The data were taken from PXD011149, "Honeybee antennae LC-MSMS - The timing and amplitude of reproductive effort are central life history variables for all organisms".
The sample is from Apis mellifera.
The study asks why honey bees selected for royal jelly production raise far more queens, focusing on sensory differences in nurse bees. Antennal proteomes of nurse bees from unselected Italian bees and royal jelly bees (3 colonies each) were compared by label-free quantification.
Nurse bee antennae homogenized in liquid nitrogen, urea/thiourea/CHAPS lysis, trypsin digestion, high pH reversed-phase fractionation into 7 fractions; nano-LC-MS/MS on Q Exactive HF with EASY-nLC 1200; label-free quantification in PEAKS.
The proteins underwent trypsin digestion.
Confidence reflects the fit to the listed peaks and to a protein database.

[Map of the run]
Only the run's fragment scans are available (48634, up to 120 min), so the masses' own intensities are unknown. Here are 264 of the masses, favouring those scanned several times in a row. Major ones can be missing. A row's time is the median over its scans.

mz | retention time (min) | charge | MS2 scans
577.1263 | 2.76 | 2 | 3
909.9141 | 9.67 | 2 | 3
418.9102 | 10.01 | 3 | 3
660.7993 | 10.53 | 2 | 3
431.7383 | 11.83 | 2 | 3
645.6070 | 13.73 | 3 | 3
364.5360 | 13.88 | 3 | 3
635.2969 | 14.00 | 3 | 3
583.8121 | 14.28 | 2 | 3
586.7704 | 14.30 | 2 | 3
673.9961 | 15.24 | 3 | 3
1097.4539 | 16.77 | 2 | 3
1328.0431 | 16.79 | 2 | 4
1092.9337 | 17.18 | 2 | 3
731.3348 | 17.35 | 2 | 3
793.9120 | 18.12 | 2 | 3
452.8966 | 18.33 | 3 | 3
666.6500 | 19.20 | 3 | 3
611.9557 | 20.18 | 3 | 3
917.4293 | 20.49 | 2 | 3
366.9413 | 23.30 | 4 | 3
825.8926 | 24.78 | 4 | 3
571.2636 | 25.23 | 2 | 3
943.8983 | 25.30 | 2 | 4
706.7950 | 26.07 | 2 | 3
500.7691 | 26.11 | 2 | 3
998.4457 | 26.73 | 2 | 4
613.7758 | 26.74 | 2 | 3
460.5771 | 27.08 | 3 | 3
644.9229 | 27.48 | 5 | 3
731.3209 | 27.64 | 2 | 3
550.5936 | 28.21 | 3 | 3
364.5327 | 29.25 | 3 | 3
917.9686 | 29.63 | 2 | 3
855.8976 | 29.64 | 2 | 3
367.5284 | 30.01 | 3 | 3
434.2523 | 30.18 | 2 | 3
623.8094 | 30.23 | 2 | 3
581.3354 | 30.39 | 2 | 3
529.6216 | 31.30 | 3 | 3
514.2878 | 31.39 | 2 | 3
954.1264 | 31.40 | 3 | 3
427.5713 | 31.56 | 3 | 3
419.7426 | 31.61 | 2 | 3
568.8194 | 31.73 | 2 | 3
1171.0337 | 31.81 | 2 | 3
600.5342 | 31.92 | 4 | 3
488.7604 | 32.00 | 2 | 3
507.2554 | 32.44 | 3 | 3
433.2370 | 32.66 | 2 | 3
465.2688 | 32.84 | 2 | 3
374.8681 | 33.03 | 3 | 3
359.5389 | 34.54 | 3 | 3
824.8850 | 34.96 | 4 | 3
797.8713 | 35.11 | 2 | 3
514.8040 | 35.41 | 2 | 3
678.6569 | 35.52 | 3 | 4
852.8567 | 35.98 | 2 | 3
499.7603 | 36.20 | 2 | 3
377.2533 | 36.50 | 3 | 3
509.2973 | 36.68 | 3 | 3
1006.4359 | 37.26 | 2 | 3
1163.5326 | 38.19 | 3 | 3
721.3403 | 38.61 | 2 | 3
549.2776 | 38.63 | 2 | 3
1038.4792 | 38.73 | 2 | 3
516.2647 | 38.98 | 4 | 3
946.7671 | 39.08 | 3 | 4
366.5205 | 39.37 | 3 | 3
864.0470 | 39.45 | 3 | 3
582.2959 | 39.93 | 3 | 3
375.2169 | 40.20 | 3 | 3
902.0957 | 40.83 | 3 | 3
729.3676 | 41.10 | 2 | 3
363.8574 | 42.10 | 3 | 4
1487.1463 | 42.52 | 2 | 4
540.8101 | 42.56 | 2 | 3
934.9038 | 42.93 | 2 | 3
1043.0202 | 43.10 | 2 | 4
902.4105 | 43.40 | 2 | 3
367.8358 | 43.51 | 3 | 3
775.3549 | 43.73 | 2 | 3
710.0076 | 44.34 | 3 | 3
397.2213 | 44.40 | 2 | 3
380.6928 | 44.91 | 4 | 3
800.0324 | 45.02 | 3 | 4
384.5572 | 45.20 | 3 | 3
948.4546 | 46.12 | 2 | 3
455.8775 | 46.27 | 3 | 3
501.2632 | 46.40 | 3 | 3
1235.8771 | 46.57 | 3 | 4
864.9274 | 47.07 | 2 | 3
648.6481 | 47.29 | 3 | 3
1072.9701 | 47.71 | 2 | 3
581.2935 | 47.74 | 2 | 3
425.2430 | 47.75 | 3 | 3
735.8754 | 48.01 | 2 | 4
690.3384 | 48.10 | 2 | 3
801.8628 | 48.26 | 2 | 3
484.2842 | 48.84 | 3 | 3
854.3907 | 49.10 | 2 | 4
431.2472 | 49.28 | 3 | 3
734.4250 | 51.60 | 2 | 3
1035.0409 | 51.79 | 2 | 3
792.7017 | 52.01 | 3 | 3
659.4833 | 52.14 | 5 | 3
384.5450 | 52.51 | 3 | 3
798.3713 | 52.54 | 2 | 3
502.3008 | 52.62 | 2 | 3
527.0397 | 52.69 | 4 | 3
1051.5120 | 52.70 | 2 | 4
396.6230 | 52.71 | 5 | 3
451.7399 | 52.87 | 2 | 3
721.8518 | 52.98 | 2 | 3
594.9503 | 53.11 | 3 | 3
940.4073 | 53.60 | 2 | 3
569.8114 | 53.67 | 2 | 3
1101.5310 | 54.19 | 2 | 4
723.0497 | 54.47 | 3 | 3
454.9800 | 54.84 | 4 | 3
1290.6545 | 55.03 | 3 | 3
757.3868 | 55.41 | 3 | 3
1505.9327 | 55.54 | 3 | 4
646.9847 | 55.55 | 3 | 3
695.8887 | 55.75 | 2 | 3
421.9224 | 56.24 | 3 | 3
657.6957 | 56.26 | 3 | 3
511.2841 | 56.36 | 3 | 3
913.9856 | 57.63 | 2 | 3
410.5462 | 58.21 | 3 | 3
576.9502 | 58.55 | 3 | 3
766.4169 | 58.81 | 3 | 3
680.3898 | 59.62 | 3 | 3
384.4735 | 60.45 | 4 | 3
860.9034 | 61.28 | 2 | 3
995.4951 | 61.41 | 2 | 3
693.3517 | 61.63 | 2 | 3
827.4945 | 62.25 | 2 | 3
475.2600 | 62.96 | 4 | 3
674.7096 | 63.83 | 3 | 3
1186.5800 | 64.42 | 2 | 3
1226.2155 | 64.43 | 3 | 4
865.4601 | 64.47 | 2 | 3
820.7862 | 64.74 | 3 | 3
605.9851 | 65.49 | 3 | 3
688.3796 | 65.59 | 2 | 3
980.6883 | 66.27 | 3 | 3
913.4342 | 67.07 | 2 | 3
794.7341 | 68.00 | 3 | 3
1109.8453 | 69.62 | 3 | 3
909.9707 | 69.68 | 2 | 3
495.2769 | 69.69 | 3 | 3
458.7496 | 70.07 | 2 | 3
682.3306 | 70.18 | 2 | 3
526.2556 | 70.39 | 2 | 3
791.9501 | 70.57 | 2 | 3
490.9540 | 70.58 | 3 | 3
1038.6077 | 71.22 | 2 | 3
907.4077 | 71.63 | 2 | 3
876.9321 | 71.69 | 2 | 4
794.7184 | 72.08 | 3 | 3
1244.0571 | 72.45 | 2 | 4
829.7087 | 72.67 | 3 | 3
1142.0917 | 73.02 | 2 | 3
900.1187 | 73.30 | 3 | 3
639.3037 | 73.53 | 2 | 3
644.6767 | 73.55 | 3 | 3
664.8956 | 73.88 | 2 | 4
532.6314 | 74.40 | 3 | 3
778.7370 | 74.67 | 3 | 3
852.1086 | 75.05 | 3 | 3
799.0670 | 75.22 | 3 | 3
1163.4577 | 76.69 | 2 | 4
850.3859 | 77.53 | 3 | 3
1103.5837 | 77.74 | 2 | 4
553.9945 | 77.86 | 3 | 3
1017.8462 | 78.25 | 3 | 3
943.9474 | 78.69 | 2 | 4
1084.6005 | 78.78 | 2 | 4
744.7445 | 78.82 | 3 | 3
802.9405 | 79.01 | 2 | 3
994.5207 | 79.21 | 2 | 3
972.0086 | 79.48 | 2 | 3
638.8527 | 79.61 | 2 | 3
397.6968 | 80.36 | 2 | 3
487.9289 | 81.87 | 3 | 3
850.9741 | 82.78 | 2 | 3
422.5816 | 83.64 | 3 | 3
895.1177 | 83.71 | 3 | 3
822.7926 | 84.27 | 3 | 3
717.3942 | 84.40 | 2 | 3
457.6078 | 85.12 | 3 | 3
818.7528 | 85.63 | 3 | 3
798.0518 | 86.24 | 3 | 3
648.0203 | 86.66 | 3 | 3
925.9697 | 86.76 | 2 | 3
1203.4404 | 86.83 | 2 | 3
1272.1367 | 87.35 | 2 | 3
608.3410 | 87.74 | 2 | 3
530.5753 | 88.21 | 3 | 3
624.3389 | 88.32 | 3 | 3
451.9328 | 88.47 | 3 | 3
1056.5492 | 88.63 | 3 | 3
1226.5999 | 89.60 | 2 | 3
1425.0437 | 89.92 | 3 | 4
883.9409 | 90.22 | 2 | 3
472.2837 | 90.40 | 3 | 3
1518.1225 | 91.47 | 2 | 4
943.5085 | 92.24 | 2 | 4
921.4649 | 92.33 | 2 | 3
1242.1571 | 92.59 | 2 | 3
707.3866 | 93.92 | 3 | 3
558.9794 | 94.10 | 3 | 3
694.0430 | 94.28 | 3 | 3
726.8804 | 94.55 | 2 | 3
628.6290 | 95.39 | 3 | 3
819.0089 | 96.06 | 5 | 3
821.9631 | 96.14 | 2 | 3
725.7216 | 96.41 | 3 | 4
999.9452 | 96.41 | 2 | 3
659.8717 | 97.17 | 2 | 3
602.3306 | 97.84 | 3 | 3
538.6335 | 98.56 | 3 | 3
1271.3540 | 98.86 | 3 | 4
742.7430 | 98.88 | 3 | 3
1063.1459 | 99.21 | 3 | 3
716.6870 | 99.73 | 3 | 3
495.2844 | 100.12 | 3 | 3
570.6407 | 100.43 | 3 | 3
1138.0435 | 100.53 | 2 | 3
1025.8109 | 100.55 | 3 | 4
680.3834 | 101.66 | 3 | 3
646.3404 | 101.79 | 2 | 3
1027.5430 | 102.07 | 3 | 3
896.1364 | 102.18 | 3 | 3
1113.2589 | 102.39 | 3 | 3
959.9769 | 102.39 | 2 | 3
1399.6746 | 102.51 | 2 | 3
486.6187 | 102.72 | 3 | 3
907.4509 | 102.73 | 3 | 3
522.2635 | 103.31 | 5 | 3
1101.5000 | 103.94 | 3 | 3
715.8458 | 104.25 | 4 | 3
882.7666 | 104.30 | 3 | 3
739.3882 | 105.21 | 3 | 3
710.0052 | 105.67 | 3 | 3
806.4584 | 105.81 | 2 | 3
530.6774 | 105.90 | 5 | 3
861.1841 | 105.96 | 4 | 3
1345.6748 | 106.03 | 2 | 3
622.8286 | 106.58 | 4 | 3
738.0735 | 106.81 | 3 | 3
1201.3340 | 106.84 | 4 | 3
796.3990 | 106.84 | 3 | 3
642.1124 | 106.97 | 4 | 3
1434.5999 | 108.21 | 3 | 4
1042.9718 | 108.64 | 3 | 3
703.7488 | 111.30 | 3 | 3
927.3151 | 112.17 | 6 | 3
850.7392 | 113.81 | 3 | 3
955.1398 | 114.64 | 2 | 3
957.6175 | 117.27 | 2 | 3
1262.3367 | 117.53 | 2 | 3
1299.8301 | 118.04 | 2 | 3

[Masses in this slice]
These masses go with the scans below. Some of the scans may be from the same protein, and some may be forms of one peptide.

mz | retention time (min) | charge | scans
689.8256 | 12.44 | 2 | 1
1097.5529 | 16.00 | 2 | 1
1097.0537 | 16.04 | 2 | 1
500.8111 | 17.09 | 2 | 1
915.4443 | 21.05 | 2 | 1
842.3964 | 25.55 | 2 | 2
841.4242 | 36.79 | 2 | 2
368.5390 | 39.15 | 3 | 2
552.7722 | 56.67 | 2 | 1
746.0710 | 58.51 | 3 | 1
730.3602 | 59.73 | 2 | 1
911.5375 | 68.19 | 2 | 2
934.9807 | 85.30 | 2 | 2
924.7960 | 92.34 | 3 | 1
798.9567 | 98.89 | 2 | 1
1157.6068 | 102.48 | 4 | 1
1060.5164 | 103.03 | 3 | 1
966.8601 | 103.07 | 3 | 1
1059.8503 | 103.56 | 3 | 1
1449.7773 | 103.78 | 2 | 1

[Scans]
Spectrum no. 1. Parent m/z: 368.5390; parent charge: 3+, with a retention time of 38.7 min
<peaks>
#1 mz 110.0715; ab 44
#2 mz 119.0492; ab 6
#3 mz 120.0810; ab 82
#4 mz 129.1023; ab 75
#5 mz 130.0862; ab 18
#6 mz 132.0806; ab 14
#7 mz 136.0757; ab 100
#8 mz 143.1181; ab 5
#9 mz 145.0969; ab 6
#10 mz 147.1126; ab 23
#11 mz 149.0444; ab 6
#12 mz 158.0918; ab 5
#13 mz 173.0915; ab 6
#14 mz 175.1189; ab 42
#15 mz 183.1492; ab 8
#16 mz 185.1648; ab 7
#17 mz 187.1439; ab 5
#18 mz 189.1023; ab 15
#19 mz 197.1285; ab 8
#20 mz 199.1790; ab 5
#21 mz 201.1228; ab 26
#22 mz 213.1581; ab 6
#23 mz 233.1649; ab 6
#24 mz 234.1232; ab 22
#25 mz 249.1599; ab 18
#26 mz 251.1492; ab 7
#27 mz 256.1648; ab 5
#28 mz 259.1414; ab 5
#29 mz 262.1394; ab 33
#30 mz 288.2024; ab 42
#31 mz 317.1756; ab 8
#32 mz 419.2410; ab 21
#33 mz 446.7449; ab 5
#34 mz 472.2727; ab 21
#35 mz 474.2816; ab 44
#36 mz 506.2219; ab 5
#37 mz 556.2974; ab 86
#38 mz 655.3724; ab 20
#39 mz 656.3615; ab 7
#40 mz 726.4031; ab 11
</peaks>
Explained peaks:
ion	m/z
y1	175.1189
y2	288.2024
y3	419.2410
y4	556.2974
y5	655.3724
y6	726.4031
y1-NH3	158.0918
b2-H2O	259.1414
a2	249.1599
TA-CO internal	145.0969
TA internal	173.0915
Imm-H	110.0715
Imm-Y	136.0757
Ranked matches:
* YLTAVHMLR	near certain
From: Cytoplasmic aconitate hydratase (409485, A0A7M7TF08)

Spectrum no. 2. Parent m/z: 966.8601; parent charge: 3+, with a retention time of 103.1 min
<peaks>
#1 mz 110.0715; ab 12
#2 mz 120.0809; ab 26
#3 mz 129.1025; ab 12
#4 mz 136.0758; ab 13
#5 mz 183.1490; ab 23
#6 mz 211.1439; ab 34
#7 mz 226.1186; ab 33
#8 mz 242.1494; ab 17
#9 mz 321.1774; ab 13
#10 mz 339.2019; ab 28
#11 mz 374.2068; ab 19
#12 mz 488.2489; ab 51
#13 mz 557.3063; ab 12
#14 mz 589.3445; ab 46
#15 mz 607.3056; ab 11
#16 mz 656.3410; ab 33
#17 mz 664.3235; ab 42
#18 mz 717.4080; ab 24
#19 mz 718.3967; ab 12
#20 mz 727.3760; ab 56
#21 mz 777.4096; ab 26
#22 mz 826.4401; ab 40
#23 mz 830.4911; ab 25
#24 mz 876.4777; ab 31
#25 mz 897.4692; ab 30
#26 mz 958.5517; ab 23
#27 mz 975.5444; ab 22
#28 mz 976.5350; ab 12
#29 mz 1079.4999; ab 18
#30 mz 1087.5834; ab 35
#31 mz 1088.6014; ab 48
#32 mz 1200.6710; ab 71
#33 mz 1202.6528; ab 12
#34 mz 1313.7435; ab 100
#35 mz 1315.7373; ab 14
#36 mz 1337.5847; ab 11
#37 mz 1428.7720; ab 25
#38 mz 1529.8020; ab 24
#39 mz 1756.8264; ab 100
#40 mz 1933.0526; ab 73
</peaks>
Explained peaks:
ion	m/z
y6	607.3056
y7	664.3235
y8	777.4096
y9	876.4777
y10	975.5444
y13	1313.7435
b2	242.1494
y1-H2O	129.1025
y5-H2O	488.2489
QLP internal	339.2019
Imm-F	120.0809
Ranked matches:
* LQDVFNTVGADAIQLPQIVVLGTQSSGK	very likely
From: dynamin GTPase (411472, A0A7M7GYX9)

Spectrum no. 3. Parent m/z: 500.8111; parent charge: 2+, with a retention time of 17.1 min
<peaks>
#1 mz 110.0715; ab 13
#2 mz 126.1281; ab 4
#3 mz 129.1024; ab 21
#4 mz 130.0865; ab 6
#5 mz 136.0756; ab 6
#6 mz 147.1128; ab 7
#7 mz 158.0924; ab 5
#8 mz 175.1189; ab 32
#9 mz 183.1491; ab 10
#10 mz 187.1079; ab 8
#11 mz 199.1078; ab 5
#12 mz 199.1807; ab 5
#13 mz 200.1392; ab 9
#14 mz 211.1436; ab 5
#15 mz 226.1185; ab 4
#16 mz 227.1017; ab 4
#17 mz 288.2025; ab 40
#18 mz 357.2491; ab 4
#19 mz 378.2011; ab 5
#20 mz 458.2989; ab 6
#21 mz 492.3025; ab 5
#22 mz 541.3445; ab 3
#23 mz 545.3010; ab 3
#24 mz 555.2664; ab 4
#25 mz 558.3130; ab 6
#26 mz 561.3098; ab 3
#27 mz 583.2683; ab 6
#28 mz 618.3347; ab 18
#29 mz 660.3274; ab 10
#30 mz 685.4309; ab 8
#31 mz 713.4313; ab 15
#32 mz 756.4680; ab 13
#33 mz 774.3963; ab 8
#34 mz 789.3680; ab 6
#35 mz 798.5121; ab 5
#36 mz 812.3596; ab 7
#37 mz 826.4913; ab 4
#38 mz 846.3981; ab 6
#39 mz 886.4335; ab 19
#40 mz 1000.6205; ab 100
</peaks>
Explained peaks:
ion	m/z
y1	175.1189
y2	288.2025
y4	545.3010
b6	713.4313
b7	826.4913
y1-NH3	158.0924
a7	798.5121
precursor-NH3^2	492.3025
Ranked matches:
* KLTLQELR	long shot
From: RalBP1-associated Eps domain-containing protein 1 isoform X1 (726273, A0A7M7FYW7), if the peptide is right

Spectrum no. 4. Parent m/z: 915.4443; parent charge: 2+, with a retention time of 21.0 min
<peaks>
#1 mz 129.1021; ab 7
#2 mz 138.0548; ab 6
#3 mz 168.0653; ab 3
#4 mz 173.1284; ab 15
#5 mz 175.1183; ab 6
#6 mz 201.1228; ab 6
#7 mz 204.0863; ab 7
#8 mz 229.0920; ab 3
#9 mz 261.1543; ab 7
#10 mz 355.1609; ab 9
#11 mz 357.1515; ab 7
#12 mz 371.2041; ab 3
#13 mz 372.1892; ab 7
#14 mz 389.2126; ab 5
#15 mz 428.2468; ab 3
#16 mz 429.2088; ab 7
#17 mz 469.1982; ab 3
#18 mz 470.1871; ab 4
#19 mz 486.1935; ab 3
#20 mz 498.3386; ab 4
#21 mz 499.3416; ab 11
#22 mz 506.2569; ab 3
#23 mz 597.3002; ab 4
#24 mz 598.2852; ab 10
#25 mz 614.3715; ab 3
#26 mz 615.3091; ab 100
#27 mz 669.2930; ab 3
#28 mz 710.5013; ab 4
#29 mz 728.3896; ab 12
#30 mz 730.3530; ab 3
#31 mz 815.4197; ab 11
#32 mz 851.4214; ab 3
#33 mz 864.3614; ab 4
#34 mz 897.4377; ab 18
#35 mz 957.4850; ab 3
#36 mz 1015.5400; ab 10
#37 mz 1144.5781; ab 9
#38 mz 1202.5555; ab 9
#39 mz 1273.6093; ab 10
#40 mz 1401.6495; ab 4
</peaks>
Explained peaks:
ion	m/z
y2	261.1543
y3	389.2126
y5	615.3091
y6	728.3896
y7	815.4197
y9	1015.5400
y10	1144.5781
y11	1273.6093
b2	201.1228
b4	429.2088
y1-H2O	129.1021
y3-H2O	371.2041
y3-NH3	372.1892
y5-H2O	597.3002
y5-NH3	598.2852
a2	173.1284
NN internal	229.0920
PEQ internal	355.1609
NNQ internal	357.1515
PEQN internal	469.1982
NNQE internal	486.1935
Ranked matches:
* SINNQEEVTSLPEQNK	near certain
From: dynamin GTPase (411472, A0A7M7GYX9)

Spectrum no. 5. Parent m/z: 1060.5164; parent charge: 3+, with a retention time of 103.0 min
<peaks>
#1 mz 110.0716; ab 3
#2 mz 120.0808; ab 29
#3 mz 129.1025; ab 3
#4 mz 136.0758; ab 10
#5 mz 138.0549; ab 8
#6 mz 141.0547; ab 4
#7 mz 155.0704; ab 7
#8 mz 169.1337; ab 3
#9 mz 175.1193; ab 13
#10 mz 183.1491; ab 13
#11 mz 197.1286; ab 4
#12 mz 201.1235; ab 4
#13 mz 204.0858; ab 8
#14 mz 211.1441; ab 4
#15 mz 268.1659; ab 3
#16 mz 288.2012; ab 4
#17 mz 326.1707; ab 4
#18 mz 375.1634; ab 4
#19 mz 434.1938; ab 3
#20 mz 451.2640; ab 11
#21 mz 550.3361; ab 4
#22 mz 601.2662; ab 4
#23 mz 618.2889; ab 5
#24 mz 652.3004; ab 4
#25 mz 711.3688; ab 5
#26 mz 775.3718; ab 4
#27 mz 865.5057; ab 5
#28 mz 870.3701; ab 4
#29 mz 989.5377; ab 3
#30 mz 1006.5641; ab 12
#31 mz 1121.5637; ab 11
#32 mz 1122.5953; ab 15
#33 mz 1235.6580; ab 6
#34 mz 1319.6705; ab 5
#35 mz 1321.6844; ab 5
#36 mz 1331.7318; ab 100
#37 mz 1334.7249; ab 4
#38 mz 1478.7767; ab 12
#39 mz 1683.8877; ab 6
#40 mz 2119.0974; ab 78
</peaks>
Explained peaks:
ion	m/z
y1	175.1193
y2	288.2012
y3	451.2640
y4	550.3361
y8	1006.5641
y11	1331.7318
y12	1478.7767
b6	618.2889
y8-NH3	989.5377
b3-H2O	268.1659
b6-NH3	601.2662
PI-CO internal	183.1491
IS internal	201.1235
PI internal	211.1441
PID internal	326.1707
Imm-F	120.0808
Imm-Y	136.0758
Ranked matches:
* ATISNMC[Carbamidomethyl]PEYGATVGFFPIDQQSLVYLR with an M+2 precursor	very likely
From: Cytoplasmic aconitate hydratase (409485, A0A7M7TF08)

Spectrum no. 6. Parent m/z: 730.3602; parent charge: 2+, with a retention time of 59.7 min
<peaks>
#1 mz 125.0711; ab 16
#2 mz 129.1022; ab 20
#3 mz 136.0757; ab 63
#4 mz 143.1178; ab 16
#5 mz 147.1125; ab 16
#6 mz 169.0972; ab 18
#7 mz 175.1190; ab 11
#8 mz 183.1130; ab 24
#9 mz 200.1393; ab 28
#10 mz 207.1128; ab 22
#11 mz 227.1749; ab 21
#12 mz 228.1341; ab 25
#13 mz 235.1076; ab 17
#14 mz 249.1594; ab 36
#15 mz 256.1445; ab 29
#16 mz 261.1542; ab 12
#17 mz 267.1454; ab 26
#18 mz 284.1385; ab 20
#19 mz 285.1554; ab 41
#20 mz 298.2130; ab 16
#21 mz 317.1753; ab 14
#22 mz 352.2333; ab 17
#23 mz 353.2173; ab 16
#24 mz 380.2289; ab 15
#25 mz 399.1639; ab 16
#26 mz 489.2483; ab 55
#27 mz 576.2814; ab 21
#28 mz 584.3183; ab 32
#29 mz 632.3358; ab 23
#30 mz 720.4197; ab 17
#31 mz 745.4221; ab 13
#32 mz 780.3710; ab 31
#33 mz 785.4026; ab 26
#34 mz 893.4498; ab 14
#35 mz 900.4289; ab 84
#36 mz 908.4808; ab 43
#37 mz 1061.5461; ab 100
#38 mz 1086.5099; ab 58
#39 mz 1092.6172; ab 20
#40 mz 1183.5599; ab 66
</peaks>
Explained peaks:
ion	m/z
y1	147.1125
y7	785.4026
y8	900.4289
y9	1086.5099
y10	1183.5599
y1-H2O	129.1022
a2	249.1594
PWD internal	399.1639
Imm-Y	136.0757
Ranked matches:
* LYPWDSSSTYIK	very likely
From: Cytoplasmic aconitate hydratase (409485, A0A7M7TF08)
Further peaks fit a co-eluting peptide: QVGIPAIGFSPMNK, charge 2, m/z 729.89; its peaks: b2 228.1341, y2 261.1542, b3 285.1554, y4 489.2483, y5 576.2814, y7 780.3710, y8 893.4498, y10 1061.5461

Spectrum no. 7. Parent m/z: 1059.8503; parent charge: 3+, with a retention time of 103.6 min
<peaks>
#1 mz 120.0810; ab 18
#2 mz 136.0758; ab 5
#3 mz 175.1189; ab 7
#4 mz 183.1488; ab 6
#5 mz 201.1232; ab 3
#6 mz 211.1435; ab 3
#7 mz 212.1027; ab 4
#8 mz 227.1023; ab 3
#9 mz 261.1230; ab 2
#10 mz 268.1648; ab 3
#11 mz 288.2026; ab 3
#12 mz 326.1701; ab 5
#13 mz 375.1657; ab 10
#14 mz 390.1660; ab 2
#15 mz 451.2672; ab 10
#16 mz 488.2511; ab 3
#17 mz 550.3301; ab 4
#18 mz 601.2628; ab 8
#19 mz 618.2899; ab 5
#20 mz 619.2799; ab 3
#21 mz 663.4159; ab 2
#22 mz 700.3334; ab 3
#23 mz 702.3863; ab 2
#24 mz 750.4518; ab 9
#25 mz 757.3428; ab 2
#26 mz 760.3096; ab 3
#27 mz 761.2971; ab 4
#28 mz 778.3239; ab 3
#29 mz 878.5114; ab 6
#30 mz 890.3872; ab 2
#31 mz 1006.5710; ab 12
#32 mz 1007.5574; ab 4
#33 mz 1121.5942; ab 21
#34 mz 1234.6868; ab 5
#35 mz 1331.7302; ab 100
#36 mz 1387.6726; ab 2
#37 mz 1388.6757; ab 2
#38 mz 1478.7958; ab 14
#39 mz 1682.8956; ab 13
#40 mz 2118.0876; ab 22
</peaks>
Explained peaks:
ion	m/z
y1	175.1189
y2	288.2026
y3	451.2672
y4	550.3301
y5	663.4159
y6	750.4518
y7	878.5114
y8	1006.5710
y9	1121.5942
y10	1234.6868
y11	1331.7302
y12	1478.7958
y14	1682.8956
b6	618.2899
b7	778.3239
b3-H2O	268.1648
b6-NH3	601.2628
b7-H2O	760.3096
b7-NH3	761.2971
PI-CO internal	183.1488
IS internal	201.1232
PI internal	211.1435
PE internal	227.1023
PID internal	326.1701
PEY internal	390.1660
Imm-F	120.0810
Imm-Y	136.0758
Ranked matches:
* ATISNMC[Carbamidomethyl]PEYGATVGFFPIDQQSLVYLR	near certain
From: Cytoplasmic aconitate hydratase (409485, A0A7M7TF08)

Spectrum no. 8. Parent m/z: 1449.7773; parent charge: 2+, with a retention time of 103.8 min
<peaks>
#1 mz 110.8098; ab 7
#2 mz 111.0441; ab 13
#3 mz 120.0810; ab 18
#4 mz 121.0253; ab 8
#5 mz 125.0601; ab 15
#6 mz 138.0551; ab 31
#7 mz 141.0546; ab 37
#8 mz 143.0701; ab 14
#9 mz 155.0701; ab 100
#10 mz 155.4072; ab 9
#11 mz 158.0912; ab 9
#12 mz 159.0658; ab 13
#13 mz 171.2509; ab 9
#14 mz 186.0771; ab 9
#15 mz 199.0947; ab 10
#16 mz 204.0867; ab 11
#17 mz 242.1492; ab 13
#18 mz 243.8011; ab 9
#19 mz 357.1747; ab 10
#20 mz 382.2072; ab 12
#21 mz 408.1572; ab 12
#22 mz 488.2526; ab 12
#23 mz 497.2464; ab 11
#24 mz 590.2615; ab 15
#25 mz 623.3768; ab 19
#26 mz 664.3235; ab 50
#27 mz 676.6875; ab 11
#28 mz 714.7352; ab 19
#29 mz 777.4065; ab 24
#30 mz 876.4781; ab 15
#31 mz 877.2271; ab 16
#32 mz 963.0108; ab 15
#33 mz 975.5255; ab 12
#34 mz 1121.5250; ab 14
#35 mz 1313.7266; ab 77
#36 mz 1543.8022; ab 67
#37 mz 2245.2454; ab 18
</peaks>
The same neutral mass as scan 2, in a different charge state. Shared peaks include that scan's b2, y7, y8, y9 and y13.
Explained peaks:
ion	m/z
y7	664.3235
y8	777.4065
y9	876.4781
y13	1313.7266
b2	242.1492
b3	357.1747
Imm-F	120.0810
Ranked matches:
* LQDVFNTVGADAIQLPQIVVLGTQSSGK	toss-up
From: dynamin GTPase (411472, A0A7M7GYX9), if the peptide is right

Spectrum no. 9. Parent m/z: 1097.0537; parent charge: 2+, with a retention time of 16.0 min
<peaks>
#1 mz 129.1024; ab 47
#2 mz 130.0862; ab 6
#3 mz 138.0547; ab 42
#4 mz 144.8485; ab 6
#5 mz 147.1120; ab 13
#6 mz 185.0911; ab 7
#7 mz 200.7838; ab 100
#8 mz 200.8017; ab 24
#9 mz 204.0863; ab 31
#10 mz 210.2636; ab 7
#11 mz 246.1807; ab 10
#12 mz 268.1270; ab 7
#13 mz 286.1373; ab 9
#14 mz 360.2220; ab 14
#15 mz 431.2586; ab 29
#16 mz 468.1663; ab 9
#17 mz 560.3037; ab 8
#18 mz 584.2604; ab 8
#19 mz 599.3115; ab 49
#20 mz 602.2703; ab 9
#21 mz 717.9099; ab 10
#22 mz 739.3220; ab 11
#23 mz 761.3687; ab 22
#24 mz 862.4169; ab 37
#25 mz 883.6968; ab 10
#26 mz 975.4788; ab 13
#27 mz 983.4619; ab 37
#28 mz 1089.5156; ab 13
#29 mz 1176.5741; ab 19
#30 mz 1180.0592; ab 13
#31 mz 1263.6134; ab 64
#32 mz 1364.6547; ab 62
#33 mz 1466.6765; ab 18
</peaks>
Explained peaks:
ion	m/z
y1	147.1120
y2	246.1807
y3	360.2220
y4	431.2586
y5	560.3037
y7	761.3687
y8	862.4169
y11	1176.5741
y12	1263.6134
y13	1364.6547
y19^2	983.4619
y1-H2O	129.1024
y1-NH3	130.0862
PS internal	185.0911
PST-H2O internal	268.1270
PST internal	286.1373
PSTTNT internal	602.2703
Ranked matches:
* KVPSTTNTTSSNITSNEANVK	near certain
From: dynamin GTPase (411472, A0A7M7GYX9)

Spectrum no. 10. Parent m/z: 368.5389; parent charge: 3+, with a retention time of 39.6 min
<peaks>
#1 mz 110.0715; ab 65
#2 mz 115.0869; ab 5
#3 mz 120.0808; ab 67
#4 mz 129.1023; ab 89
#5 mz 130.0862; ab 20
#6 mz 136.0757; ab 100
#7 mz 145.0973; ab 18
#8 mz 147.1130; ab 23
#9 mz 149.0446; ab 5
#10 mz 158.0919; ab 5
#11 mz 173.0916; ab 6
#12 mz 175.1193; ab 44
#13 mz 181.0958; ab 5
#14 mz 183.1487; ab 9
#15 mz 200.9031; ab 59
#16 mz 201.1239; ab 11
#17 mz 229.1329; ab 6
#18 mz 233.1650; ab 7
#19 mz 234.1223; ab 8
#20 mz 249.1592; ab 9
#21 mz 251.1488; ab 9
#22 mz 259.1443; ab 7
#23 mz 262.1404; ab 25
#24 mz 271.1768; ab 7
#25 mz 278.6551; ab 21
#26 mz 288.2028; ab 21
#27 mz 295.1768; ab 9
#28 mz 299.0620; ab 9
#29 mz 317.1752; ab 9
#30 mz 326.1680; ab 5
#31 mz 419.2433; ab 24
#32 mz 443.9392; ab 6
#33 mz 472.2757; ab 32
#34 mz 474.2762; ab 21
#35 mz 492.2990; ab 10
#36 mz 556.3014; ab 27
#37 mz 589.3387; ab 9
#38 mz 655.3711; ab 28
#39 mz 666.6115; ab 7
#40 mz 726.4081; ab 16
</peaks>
The same precursor as scan 1. The peaks in common include scan 1's y1, y2, y3, y4, y5 and y6.
Explained peaks:
ion	m/z
y1	175.1193
y2	288.2028
y3	419.2433
y4	556.3014
y4^2	278.6551
y5	655.3711
y6	726.4081
y1-NH3	158.0919
y2-NH3	271.1768
b2-H2O	259.1443
a2	249.1592
TA-CO internal	145.0973
TA internal	173.0916
Imm-H	110.0715
Imm-Y	136.0757
Ranked matches:
* YLTAVHMLR	near certain
From: Cytoplasmic aconitate hydratase (409485, A0A7M7TF08)

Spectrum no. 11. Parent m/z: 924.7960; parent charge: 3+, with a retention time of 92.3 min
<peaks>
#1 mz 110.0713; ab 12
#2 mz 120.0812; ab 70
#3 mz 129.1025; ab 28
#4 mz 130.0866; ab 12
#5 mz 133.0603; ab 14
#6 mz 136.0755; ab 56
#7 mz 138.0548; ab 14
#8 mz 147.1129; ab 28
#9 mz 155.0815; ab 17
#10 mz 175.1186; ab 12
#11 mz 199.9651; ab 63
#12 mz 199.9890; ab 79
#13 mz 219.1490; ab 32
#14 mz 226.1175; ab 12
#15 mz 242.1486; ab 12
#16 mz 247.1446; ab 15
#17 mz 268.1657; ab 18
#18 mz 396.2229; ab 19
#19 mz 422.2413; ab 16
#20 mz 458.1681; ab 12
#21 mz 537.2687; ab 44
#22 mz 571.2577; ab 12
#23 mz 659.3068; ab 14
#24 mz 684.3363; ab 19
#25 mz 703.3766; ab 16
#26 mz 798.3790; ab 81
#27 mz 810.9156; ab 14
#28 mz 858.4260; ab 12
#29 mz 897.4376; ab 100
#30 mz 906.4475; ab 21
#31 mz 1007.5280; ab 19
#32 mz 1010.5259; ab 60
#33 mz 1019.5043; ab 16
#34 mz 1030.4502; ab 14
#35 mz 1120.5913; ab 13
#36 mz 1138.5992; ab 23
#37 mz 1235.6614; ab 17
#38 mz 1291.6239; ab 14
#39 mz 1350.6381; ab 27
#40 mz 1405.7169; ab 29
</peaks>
Explained peaks:
ion	m/z
y1	147.1129
y3	422.2413
y4	537.2687
y5	684.3363
y6	798.3790
y7	897.4376
y8	1010.5259
y9	1138.5992
y12^2	703.3766
b2	247.1446
y1-H2O	129.1025
y1-NH3	130.0866
y9-H2O	1120.5913
a2	219.1490
PG internal	155.0815
LQ internal	242.1486
PGL internal	268.1657
PGLQ internal	396.2229
Imm-F	120.0812
Ranked matches:
* FVDSPTGTSSSLTSPGLQLVNFDFQK	very likely
From: RalBP1-associated Eps domain-containing protein 1 isoform X1 (726273, A0A7M7FYW7)

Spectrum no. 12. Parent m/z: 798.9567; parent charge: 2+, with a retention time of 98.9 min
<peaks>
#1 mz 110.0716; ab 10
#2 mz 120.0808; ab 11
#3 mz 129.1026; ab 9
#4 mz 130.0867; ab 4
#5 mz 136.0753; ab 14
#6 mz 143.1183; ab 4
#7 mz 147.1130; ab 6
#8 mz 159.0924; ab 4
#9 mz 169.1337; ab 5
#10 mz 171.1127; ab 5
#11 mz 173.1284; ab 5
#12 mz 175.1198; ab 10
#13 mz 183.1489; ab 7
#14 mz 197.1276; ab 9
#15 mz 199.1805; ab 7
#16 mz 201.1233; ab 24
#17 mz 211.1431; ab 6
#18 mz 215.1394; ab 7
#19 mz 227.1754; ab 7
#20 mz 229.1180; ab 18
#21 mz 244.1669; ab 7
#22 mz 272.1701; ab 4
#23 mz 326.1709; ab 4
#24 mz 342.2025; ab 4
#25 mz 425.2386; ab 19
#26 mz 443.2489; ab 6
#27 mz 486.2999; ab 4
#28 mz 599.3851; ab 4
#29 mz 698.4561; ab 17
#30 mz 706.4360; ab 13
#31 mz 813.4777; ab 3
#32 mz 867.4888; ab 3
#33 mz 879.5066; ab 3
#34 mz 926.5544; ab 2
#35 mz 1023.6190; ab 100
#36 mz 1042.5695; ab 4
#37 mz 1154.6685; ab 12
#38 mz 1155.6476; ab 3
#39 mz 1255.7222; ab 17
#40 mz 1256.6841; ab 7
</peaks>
Explained peaks:
ion	m/z
y1	175.1198
y2	272.1701
y4	486.2999
y5	599.3851
y6	698.4561
y7	813.4777
y8	926.5544
y9	1023.6190
y10	1154.6685
y11	1255.7222
b2	229.1180
b3	342.2025
b4	443.2489
b4-H2O	425.2386
a2	201.1233
PL-CO internal	183.1489
IT-H2O internal	197.1276
II-CO internal	199.1805
PL internal	211.1431
IT internal	215.1394
II internal	227.1754
PLD internal	326.1709
Ranked matches:
* DIITMPLDVITLPR	near certain
From: RalBP1-associated Eps domain-containing protein 1 isoform X1 (726273, A0A7M7FYW7)

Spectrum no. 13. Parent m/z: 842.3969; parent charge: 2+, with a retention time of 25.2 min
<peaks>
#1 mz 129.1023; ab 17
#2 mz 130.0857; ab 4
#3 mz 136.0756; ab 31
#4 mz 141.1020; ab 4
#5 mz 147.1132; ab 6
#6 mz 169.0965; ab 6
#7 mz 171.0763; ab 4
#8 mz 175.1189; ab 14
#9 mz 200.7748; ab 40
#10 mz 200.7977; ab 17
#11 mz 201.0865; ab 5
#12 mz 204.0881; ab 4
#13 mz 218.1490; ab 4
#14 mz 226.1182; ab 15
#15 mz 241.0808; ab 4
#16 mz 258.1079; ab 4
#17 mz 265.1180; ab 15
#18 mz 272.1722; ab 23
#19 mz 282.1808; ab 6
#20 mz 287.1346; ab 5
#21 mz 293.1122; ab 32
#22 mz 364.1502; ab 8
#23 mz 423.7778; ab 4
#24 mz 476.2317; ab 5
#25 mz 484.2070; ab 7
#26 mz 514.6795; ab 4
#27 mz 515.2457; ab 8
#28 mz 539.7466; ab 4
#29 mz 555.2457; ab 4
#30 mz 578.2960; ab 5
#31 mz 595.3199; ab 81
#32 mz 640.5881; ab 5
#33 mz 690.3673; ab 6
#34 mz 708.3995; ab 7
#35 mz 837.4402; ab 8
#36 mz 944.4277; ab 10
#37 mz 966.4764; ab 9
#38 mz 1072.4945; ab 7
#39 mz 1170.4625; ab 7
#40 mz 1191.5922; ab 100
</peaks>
Explained peaks:
ion	m/z
y1	175.1189
y2	272.1722
y5	595.3199
y6	708.3995
y7	837.4402
y8	966.4764
y10	1191.5922
b2	293.1122
b3	364.1502
y5-NH3	578.2960
a2	265.1180
EA internal	201.0865
PQ internal	226.1182
QE internal	258.1079
Imm-Y	136.0756
Ranked matches:
* YEAEPQEELPPEPR	near certain
From: Bromodomain-containing protein 4 (LOC409776, A0A7M7TEZ4)

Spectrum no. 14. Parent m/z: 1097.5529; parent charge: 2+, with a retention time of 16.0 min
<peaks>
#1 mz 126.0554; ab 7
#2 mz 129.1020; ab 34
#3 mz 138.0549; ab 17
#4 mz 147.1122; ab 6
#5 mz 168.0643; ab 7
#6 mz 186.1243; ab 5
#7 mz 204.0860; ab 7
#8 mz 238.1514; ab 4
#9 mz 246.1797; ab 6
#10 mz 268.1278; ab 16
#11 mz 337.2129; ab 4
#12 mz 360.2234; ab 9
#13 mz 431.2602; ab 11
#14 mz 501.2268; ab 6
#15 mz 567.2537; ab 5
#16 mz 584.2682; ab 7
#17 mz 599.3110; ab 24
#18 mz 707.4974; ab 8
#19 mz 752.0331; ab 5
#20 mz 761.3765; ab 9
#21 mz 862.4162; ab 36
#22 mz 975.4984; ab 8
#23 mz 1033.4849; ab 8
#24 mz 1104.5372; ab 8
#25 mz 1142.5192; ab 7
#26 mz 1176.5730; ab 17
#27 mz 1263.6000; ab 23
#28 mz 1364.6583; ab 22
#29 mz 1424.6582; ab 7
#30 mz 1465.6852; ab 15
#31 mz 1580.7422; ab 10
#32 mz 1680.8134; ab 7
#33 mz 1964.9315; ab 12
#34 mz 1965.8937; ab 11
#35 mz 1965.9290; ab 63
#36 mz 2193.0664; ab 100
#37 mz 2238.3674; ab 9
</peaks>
Explained peaks:
ion	m/z
y1	147.1122
y2	246.1797
y3	360.2234
y4	431.2602
y7	761.3765
y8	862.4162
y9	975.4984
y11	1176.5730
y12	1263.6000
y13	1364.6583
y14	1465.6852
y16	1680.8134
y19	1965.9290
b11	1104.5372
y1-H2O	129.1020
PSTTN internal	501.2268
Ranked matches:
* KVPSTTNTTSSNITSNEANVK with an M+1 precursor	near certain
From: dynamin GTPase (411472, A0A7M7GYX9)

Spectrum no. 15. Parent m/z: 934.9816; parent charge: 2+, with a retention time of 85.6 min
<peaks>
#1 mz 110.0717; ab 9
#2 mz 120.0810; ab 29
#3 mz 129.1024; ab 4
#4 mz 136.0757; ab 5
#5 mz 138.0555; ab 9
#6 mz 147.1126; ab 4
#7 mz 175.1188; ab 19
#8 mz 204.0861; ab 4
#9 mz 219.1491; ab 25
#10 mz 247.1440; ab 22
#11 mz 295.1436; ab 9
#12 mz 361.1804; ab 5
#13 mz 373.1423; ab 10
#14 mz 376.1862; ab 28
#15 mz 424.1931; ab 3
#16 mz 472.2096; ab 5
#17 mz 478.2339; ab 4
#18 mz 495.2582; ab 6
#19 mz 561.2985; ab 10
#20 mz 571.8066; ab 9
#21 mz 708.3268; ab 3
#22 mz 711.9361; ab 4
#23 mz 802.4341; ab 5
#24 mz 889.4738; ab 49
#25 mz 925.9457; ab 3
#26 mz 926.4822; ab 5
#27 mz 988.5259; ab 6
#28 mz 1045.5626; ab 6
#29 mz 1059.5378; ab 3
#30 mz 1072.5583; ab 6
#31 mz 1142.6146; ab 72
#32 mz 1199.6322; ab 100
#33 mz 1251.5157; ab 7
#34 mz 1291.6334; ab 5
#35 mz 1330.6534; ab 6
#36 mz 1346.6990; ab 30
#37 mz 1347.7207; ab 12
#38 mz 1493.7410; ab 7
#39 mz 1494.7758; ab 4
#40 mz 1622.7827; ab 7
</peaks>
Explained peaks:
ion	m/z
y1	175.1188
y3	361.1804
y5	561.2985
y7	802.4341
y8	889.4738
y10	1045.5626
y11	1142.6146
y11^2	571.8066
y12	1199.6322
y13	1346.6990
b2	247.1440
b3	376.1862
b12-NH3	1291.6334
a2	219.1491
FF internal	295.1436
Imm-F	120.0810
Ranked matches:
* FVEFFGPGVSQLSIADR	near certain
From: Cytoplasmic aconitate hydratase (409485, A0A7M7TF08)

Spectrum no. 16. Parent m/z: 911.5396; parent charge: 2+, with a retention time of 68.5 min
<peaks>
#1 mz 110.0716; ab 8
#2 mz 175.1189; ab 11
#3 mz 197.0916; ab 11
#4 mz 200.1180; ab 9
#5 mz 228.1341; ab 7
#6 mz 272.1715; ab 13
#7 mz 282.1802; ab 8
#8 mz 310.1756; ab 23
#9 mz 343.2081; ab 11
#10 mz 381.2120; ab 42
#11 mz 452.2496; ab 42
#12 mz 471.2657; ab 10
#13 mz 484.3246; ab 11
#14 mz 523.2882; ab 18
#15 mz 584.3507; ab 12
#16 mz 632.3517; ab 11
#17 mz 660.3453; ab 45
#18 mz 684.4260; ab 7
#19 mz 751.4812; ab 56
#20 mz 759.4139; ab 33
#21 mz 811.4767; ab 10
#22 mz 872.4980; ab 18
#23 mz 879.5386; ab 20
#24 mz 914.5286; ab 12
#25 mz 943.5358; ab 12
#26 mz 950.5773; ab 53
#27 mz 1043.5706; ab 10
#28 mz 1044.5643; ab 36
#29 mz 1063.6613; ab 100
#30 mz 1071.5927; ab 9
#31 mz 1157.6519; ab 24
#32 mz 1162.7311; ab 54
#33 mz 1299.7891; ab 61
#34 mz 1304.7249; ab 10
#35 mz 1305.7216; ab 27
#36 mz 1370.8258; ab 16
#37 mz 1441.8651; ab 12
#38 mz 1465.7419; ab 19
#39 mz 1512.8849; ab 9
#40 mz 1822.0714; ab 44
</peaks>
Explained peaks: none
Ranked matches: no reliable match
Some peaks fit a peptide that may have been co-isolated: LNQC[Carbamidomethyl]FLMTQVIQAPR, charge 2, m/z 909.97; its peaks: y1 175.1189, b2 228.1341, y2 272.1715, y3 343.2081, y4 471.2657, y5 584.3507, y7 811.4767, y9 1043.5706

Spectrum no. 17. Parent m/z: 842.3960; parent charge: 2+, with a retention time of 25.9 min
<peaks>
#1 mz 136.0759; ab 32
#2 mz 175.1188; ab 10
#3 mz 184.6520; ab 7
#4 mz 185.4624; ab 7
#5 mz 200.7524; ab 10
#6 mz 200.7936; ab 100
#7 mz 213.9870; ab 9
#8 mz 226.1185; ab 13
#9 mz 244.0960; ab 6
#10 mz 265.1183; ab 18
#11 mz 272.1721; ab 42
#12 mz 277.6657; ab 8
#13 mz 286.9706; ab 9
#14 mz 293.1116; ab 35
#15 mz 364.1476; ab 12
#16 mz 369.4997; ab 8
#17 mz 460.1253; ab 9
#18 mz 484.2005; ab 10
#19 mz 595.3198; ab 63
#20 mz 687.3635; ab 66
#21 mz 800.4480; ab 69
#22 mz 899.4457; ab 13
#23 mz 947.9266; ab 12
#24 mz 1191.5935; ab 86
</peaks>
The same precursor as scan 13. The peaks in common include that scan's b2, b3, y1, y2, y5 and y10.
Explained peaks:
ion	m/z
y1	175.1188
y2	272.1721
y5	595.3198
y10	1191.5935
b2	293.1116
b3	364.1476
a2	265.1183
PQ internal	226.1185
EPQE internal	484.2005
Imm-Y	136.0759
Ranked matches:
* YEAEPQEELPPEPR	very likely
From: Bromodomain-containing protein 4 (LOC409776, A0A7M7TEZ4)

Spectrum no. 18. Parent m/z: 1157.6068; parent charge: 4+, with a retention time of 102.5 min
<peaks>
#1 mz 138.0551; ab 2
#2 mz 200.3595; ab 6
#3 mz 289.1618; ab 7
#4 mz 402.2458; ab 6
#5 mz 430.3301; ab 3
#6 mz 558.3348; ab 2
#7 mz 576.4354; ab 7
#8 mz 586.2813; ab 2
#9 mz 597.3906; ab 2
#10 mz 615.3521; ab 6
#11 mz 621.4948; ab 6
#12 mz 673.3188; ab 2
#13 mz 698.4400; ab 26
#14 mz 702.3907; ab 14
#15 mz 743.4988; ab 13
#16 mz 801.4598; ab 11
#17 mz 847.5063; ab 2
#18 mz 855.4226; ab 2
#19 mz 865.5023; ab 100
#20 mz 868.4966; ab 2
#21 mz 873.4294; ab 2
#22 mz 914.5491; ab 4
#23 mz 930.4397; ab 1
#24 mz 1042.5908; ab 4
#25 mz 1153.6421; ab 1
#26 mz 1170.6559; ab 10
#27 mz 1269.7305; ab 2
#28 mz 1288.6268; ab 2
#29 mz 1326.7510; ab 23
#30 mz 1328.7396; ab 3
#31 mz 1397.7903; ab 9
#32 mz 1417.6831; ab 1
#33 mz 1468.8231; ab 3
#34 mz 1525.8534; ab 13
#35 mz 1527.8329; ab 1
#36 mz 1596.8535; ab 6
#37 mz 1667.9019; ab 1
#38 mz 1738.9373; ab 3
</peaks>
Explained peaks: none
Ranked matches: unidentified

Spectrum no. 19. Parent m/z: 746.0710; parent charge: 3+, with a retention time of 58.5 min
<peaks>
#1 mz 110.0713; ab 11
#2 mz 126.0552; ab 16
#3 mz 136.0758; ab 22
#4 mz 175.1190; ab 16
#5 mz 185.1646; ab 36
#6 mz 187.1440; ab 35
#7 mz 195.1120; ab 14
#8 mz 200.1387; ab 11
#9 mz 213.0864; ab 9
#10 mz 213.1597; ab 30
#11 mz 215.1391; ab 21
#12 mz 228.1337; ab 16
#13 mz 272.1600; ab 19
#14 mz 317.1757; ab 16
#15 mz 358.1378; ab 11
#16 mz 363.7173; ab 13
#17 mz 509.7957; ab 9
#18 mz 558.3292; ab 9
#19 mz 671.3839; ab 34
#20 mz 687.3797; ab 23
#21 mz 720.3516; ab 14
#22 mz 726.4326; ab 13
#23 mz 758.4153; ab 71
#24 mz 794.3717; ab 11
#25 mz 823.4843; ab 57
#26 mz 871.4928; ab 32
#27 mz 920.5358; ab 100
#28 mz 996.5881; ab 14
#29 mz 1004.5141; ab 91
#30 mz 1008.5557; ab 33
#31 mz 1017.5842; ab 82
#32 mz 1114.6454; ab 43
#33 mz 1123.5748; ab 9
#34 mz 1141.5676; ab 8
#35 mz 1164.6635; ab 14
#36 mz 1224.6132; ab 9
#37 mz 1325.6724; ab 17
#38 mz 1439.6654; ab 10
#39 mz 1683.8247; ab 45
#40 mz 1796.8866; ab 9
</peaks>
Explained peaks:
ion	m/z
y1	175.1190
y7	671.3839
y8	758.4153
y9	871.4928
y10	1008.5557
y11	1123.5748
y12	1224.6132
y13	1325.6724
y17	1683.8247
y18	1796.8866
b2	213.1597
a2	185.1646
Imm-H	110.0713
Ranked matches:
* VLLNLGDSVTTDHISPAGSIAR	near certain
From: Cytoplasmic aconitate hydratase (409485, A0A7M7TF08)
Further peaks fit a co-eluting peptide: TLGIWNNPNSHPLFAESNAR, charge 3, m/z 746.71; its peaks: b2 215.1391, b3 272.1600, y7 794.3717, y9 1004.5141, y10 1141.5676

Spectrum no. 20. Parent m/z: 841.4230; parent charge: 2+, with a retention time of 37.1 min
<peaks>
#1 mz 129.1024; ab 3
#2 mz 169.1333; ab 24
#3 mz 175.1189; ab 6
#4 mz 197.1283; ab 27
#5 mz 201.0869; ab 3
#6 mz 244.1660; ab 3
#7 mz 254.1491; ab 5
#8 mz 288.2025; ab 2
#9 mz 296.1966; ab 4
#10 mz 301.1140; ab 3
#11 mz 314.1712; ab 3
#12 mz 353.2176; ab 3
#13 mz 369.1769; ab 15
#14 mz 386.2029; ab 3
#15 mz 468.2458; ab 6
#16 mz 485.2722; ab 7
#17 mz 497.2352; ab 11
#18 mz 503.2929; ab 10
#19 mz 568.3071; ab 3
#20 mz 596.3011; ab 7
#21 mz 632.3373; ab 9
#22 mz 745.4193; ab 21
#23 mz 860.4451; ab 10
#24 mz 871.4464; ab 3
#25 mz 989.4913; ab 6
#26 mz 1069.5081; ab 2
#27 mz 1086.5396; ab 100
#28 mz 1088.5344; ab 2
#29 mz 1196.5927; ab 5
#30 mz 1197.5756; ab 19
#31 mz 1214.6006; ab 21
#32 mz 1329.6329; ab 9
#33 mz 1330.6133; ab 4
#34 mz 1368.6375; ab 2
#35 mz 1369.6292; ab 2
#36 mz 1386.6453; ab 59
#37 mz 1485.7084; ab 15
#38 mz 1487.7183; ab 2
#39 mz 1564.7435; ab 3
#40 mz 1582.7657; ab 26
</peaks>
Explained peaks:
ion	m/z
y1	175.1189
y2	288.2025
y4	503.2929
y5	632.3373
y6	745.4193
y7	860.4451
y8	989.4913
y9	1086.5396
y10	1214.6006
y11	1329.6329
y12	1386.6453
y13	1485.7084
y14	1582.7657
b2	197.1283
b3	296.1966
b4	353.2176
b5	468.2458
b6	596.3011
y9-NH3	1069.5081
y10-H2O	1196.5927
y10-NH3	1197.5756
y12-H2O	1368.6375
y12-NH3	1369.6292
a2	169.1333
a6	568.3071
PVG internal	254.1491
GDQ internal	301.1140
PVGD internal	369.1769
PVGDQ internal	497.2352
Ranked matches:
* VPVGDQPEDIESQIR	near certain
From: dynamin GTPase (411472, A0A7M7GYX9)

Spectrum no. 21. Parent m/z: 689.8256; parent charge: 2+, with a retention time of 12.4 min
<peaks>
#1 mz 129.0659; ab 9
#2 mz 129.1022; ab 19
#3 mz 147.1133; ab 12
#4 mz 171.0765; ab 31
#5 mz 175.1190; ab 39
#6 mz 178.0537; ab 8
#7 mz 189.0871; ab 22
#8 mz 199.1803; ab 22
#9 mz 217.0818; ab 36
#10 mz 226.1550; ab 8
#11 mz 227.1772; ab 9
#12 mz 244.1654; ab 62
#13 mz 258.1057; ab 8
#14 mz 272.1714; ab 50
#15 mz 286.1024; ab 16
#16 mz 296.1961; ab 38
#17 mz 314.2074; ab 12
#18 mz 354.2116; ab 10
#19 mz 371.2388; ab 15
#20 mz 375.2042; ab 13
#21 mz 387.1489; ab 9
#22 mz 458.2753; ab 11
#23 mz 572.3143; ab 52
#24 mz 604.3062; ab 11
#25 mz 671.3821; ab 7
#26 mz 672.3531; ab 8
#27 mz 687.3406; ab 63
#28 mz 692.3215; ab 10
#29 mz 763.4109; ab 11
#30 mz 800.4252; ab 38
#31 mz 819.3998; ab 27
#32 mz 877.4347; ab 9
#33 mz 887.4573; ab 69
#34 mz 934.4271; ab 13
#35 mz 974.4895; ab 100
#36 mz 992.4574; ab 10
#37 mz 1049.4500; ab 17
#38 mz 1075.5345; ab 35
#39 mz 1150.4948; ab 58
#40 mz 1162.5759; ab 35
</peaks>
Explained peaks:
ion	m/z
y1	175.1190
y3	371.2388
y4	458.2753
y5	572.3143
y6	687.3406
y7	800.4252
y8	887.4573
y9	974.4895
y10	1075.5345
y11	1162.5759
b2	217.0818
y3-NH3	354.2116
b3-H2O	286.1024
b4-H2O	387.1489
a2	189.0871
Ranked matches:
* TDSTSSIDNSPVR	near certain
From: dynamin GTPase (411472, A0A7M7GYX9)

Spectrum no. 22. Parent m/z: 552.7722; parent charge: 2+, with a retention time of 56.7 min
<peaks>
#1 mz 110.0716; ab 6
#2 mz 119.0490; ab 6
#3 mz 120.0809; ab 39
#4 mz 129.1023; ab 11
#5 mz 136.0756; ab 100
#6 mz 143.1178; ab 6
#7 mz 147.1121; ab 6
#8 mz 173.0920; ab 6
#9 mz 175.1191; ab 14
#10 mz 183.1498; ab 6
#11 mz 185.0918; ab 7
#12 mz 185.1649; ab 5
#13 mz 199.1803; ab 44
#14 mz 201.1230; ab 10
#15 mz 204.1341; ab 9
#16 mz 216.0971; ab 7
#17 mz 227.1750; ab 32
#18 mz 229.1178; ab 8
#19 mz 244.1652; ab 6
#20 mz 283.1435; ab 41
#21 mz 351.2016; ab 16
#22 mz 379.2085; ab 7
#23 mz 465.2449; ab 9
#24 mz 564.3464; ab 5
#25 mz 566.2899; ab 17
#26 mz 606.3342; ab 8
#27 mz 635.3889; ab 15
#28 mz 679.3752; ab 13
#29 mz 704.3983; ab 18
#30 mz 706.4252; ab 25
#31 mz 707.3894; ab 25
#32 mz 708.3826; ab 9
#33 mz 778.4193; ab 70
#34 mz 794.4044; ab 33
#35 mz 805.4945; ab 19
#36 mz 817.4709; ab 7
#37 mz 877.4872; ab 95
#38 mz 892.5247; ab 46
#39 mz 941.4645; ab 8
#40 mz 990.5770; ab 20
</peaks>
Explained peaks:
ion	m/z
y1	147.1121
y2	204.1341
y3	351.2016
y4	465.2449
y5	566.2899
y6	679.3752
y7	794.4044
y8	941.4645
y1-H2O	129.1023
a2	283.1435
Imm-F	120.0809
Imm-Y	136.0756
Ranked matches:
* YFDITNFGK	near certain
From: Cytoplasmic aconitate hydratase (409485, A0A7M7TF08)
Further peaks fit a co-eluting peptide: LPSVAAIIYR, charge 2, m/z 551.84; its peaks: y1 175.1191, y4 564.3464, y5 635.3889, y6 706.4252, y7 805.4945, y8 892.5247

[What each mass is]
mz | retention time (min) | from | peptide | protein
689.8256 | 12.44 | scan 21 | TDSTSSIDNSPVR | dynamin GTPase (A0A7M7GYX9)
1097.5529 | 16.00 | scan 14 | KVPSTTNTTSSNITSNEANVK with an M+1 precursor | dynamin GTPase (A0A7M7GYX9)
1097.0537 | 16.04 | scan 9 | KVPSTTNTTSSNITSNEANVK | dynamin GTPase (A0A7M7GYX9)
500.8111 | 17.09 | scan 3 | KLTLQELR (only a guess) | RalBP1-associated Eps domain-containing protein 1 isoform X1 (A0A7M7FYW7), if the peptide is right
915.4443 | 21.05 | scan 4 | SINNQEEVTSLPEQNK | dynamin GTPase (A0A7M7GYX9)
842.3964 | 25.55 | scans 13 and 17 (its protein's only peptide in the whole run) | YEAEPQEELPPEPR | Bromodomain-containing protein 4 (A0A7M7TEZ4) (rests on one peptide)
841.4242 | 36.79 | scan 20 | VPVGDQPEDIESQIR | dynamin GTPase (A0A7M7GYX9)
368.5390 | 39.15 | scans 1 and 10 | YLTAVHMLR | Cytoplasmic aconitate hydratase (A0A7M7TF08)
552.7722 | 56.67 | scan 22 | YFDITNFGK | Cytoplasmic aconitate hydratase (A0A7M7TF08)
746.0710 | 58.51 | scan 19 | VLLNLGDSVTTDHISPAGSIAR | Cytoplasmic aconitate hydratase (A0A7M7TF08)
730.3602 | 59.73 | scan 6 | LYPWDSSSTYIK | Cytoplasmic aconitate hydratase (A0A7M7TF08)
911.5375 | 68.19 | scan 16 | not assigned | -
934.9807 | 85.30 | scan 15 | FVEFFGPGVSQLSIADR | Cytoplasmic aconitate hydratase (A0A7M7TF08)
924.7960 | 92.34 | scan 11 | FVDSPTGTSSSLTSPGLQLVNFDFQK | RalBP1-associated Eps domain-containing protein 1 isoform X1 (A0A7M7FYW7)
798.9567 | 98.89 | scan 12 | DIITMPLDVITLPR | RalBP1-associated Eps domain-containing protein 1 isoform X1 (A0A7M7FYW7)
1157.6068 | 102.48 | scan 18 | not assigned | -
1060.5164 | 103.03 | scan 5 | ATISNMC[Carbamidomethyl]PEYGATVGFFPIDQQSLVYLR with an M+2 precursor | Cytoplasmic aconitate hydratase (A0A7M7TF08)
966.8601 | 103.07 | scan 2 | LQDVFNTVGADAIQLPQIVVLGTQSSGK | dynamin GTPase (A0A7M7GYX9)
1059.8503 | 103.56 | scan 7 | ATISNMC[Carbamidomethyl]PEYGATVGFFPIDQQSLVYLR | Cytoplasmic aconitate hydratase (A0A7M7TF08)
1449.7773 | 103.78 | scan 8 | LQDVFNTVGADAIQLPQIVVLGTQSSGK (uncertain) | dynamin GTPase (A0A7M7GYX9), if the peptide is right

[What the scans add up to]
- Scans 1, 5, 6, 7, 10, 15, 19 and 22: 6 peptides of Cytoplasmic aconitate hydratase (409485, A0A7M7TF08). These scans cover residues 22-30, 279-323, 338-346, 635-646 and 669-690 of its 890 residues.
- Scans 2, 4, 9, 14, 20 and 21: 5 peptides of dynamin GTPase (411472, A0A7M7GYX9). These scans cover residues 11-38, 153-167, 525-561 and 583-595 of its 739 residues. Scan 8 may belong here too.
- Scans 11 and 12: 2 peptides of RalBP1-associated Eps domain-containing protein 1 isoform X1 (726273, A0A7M7FYW7). These scans cover residues 99-112 and 361-386 of its 634 residues. Scan 3 may belong here too.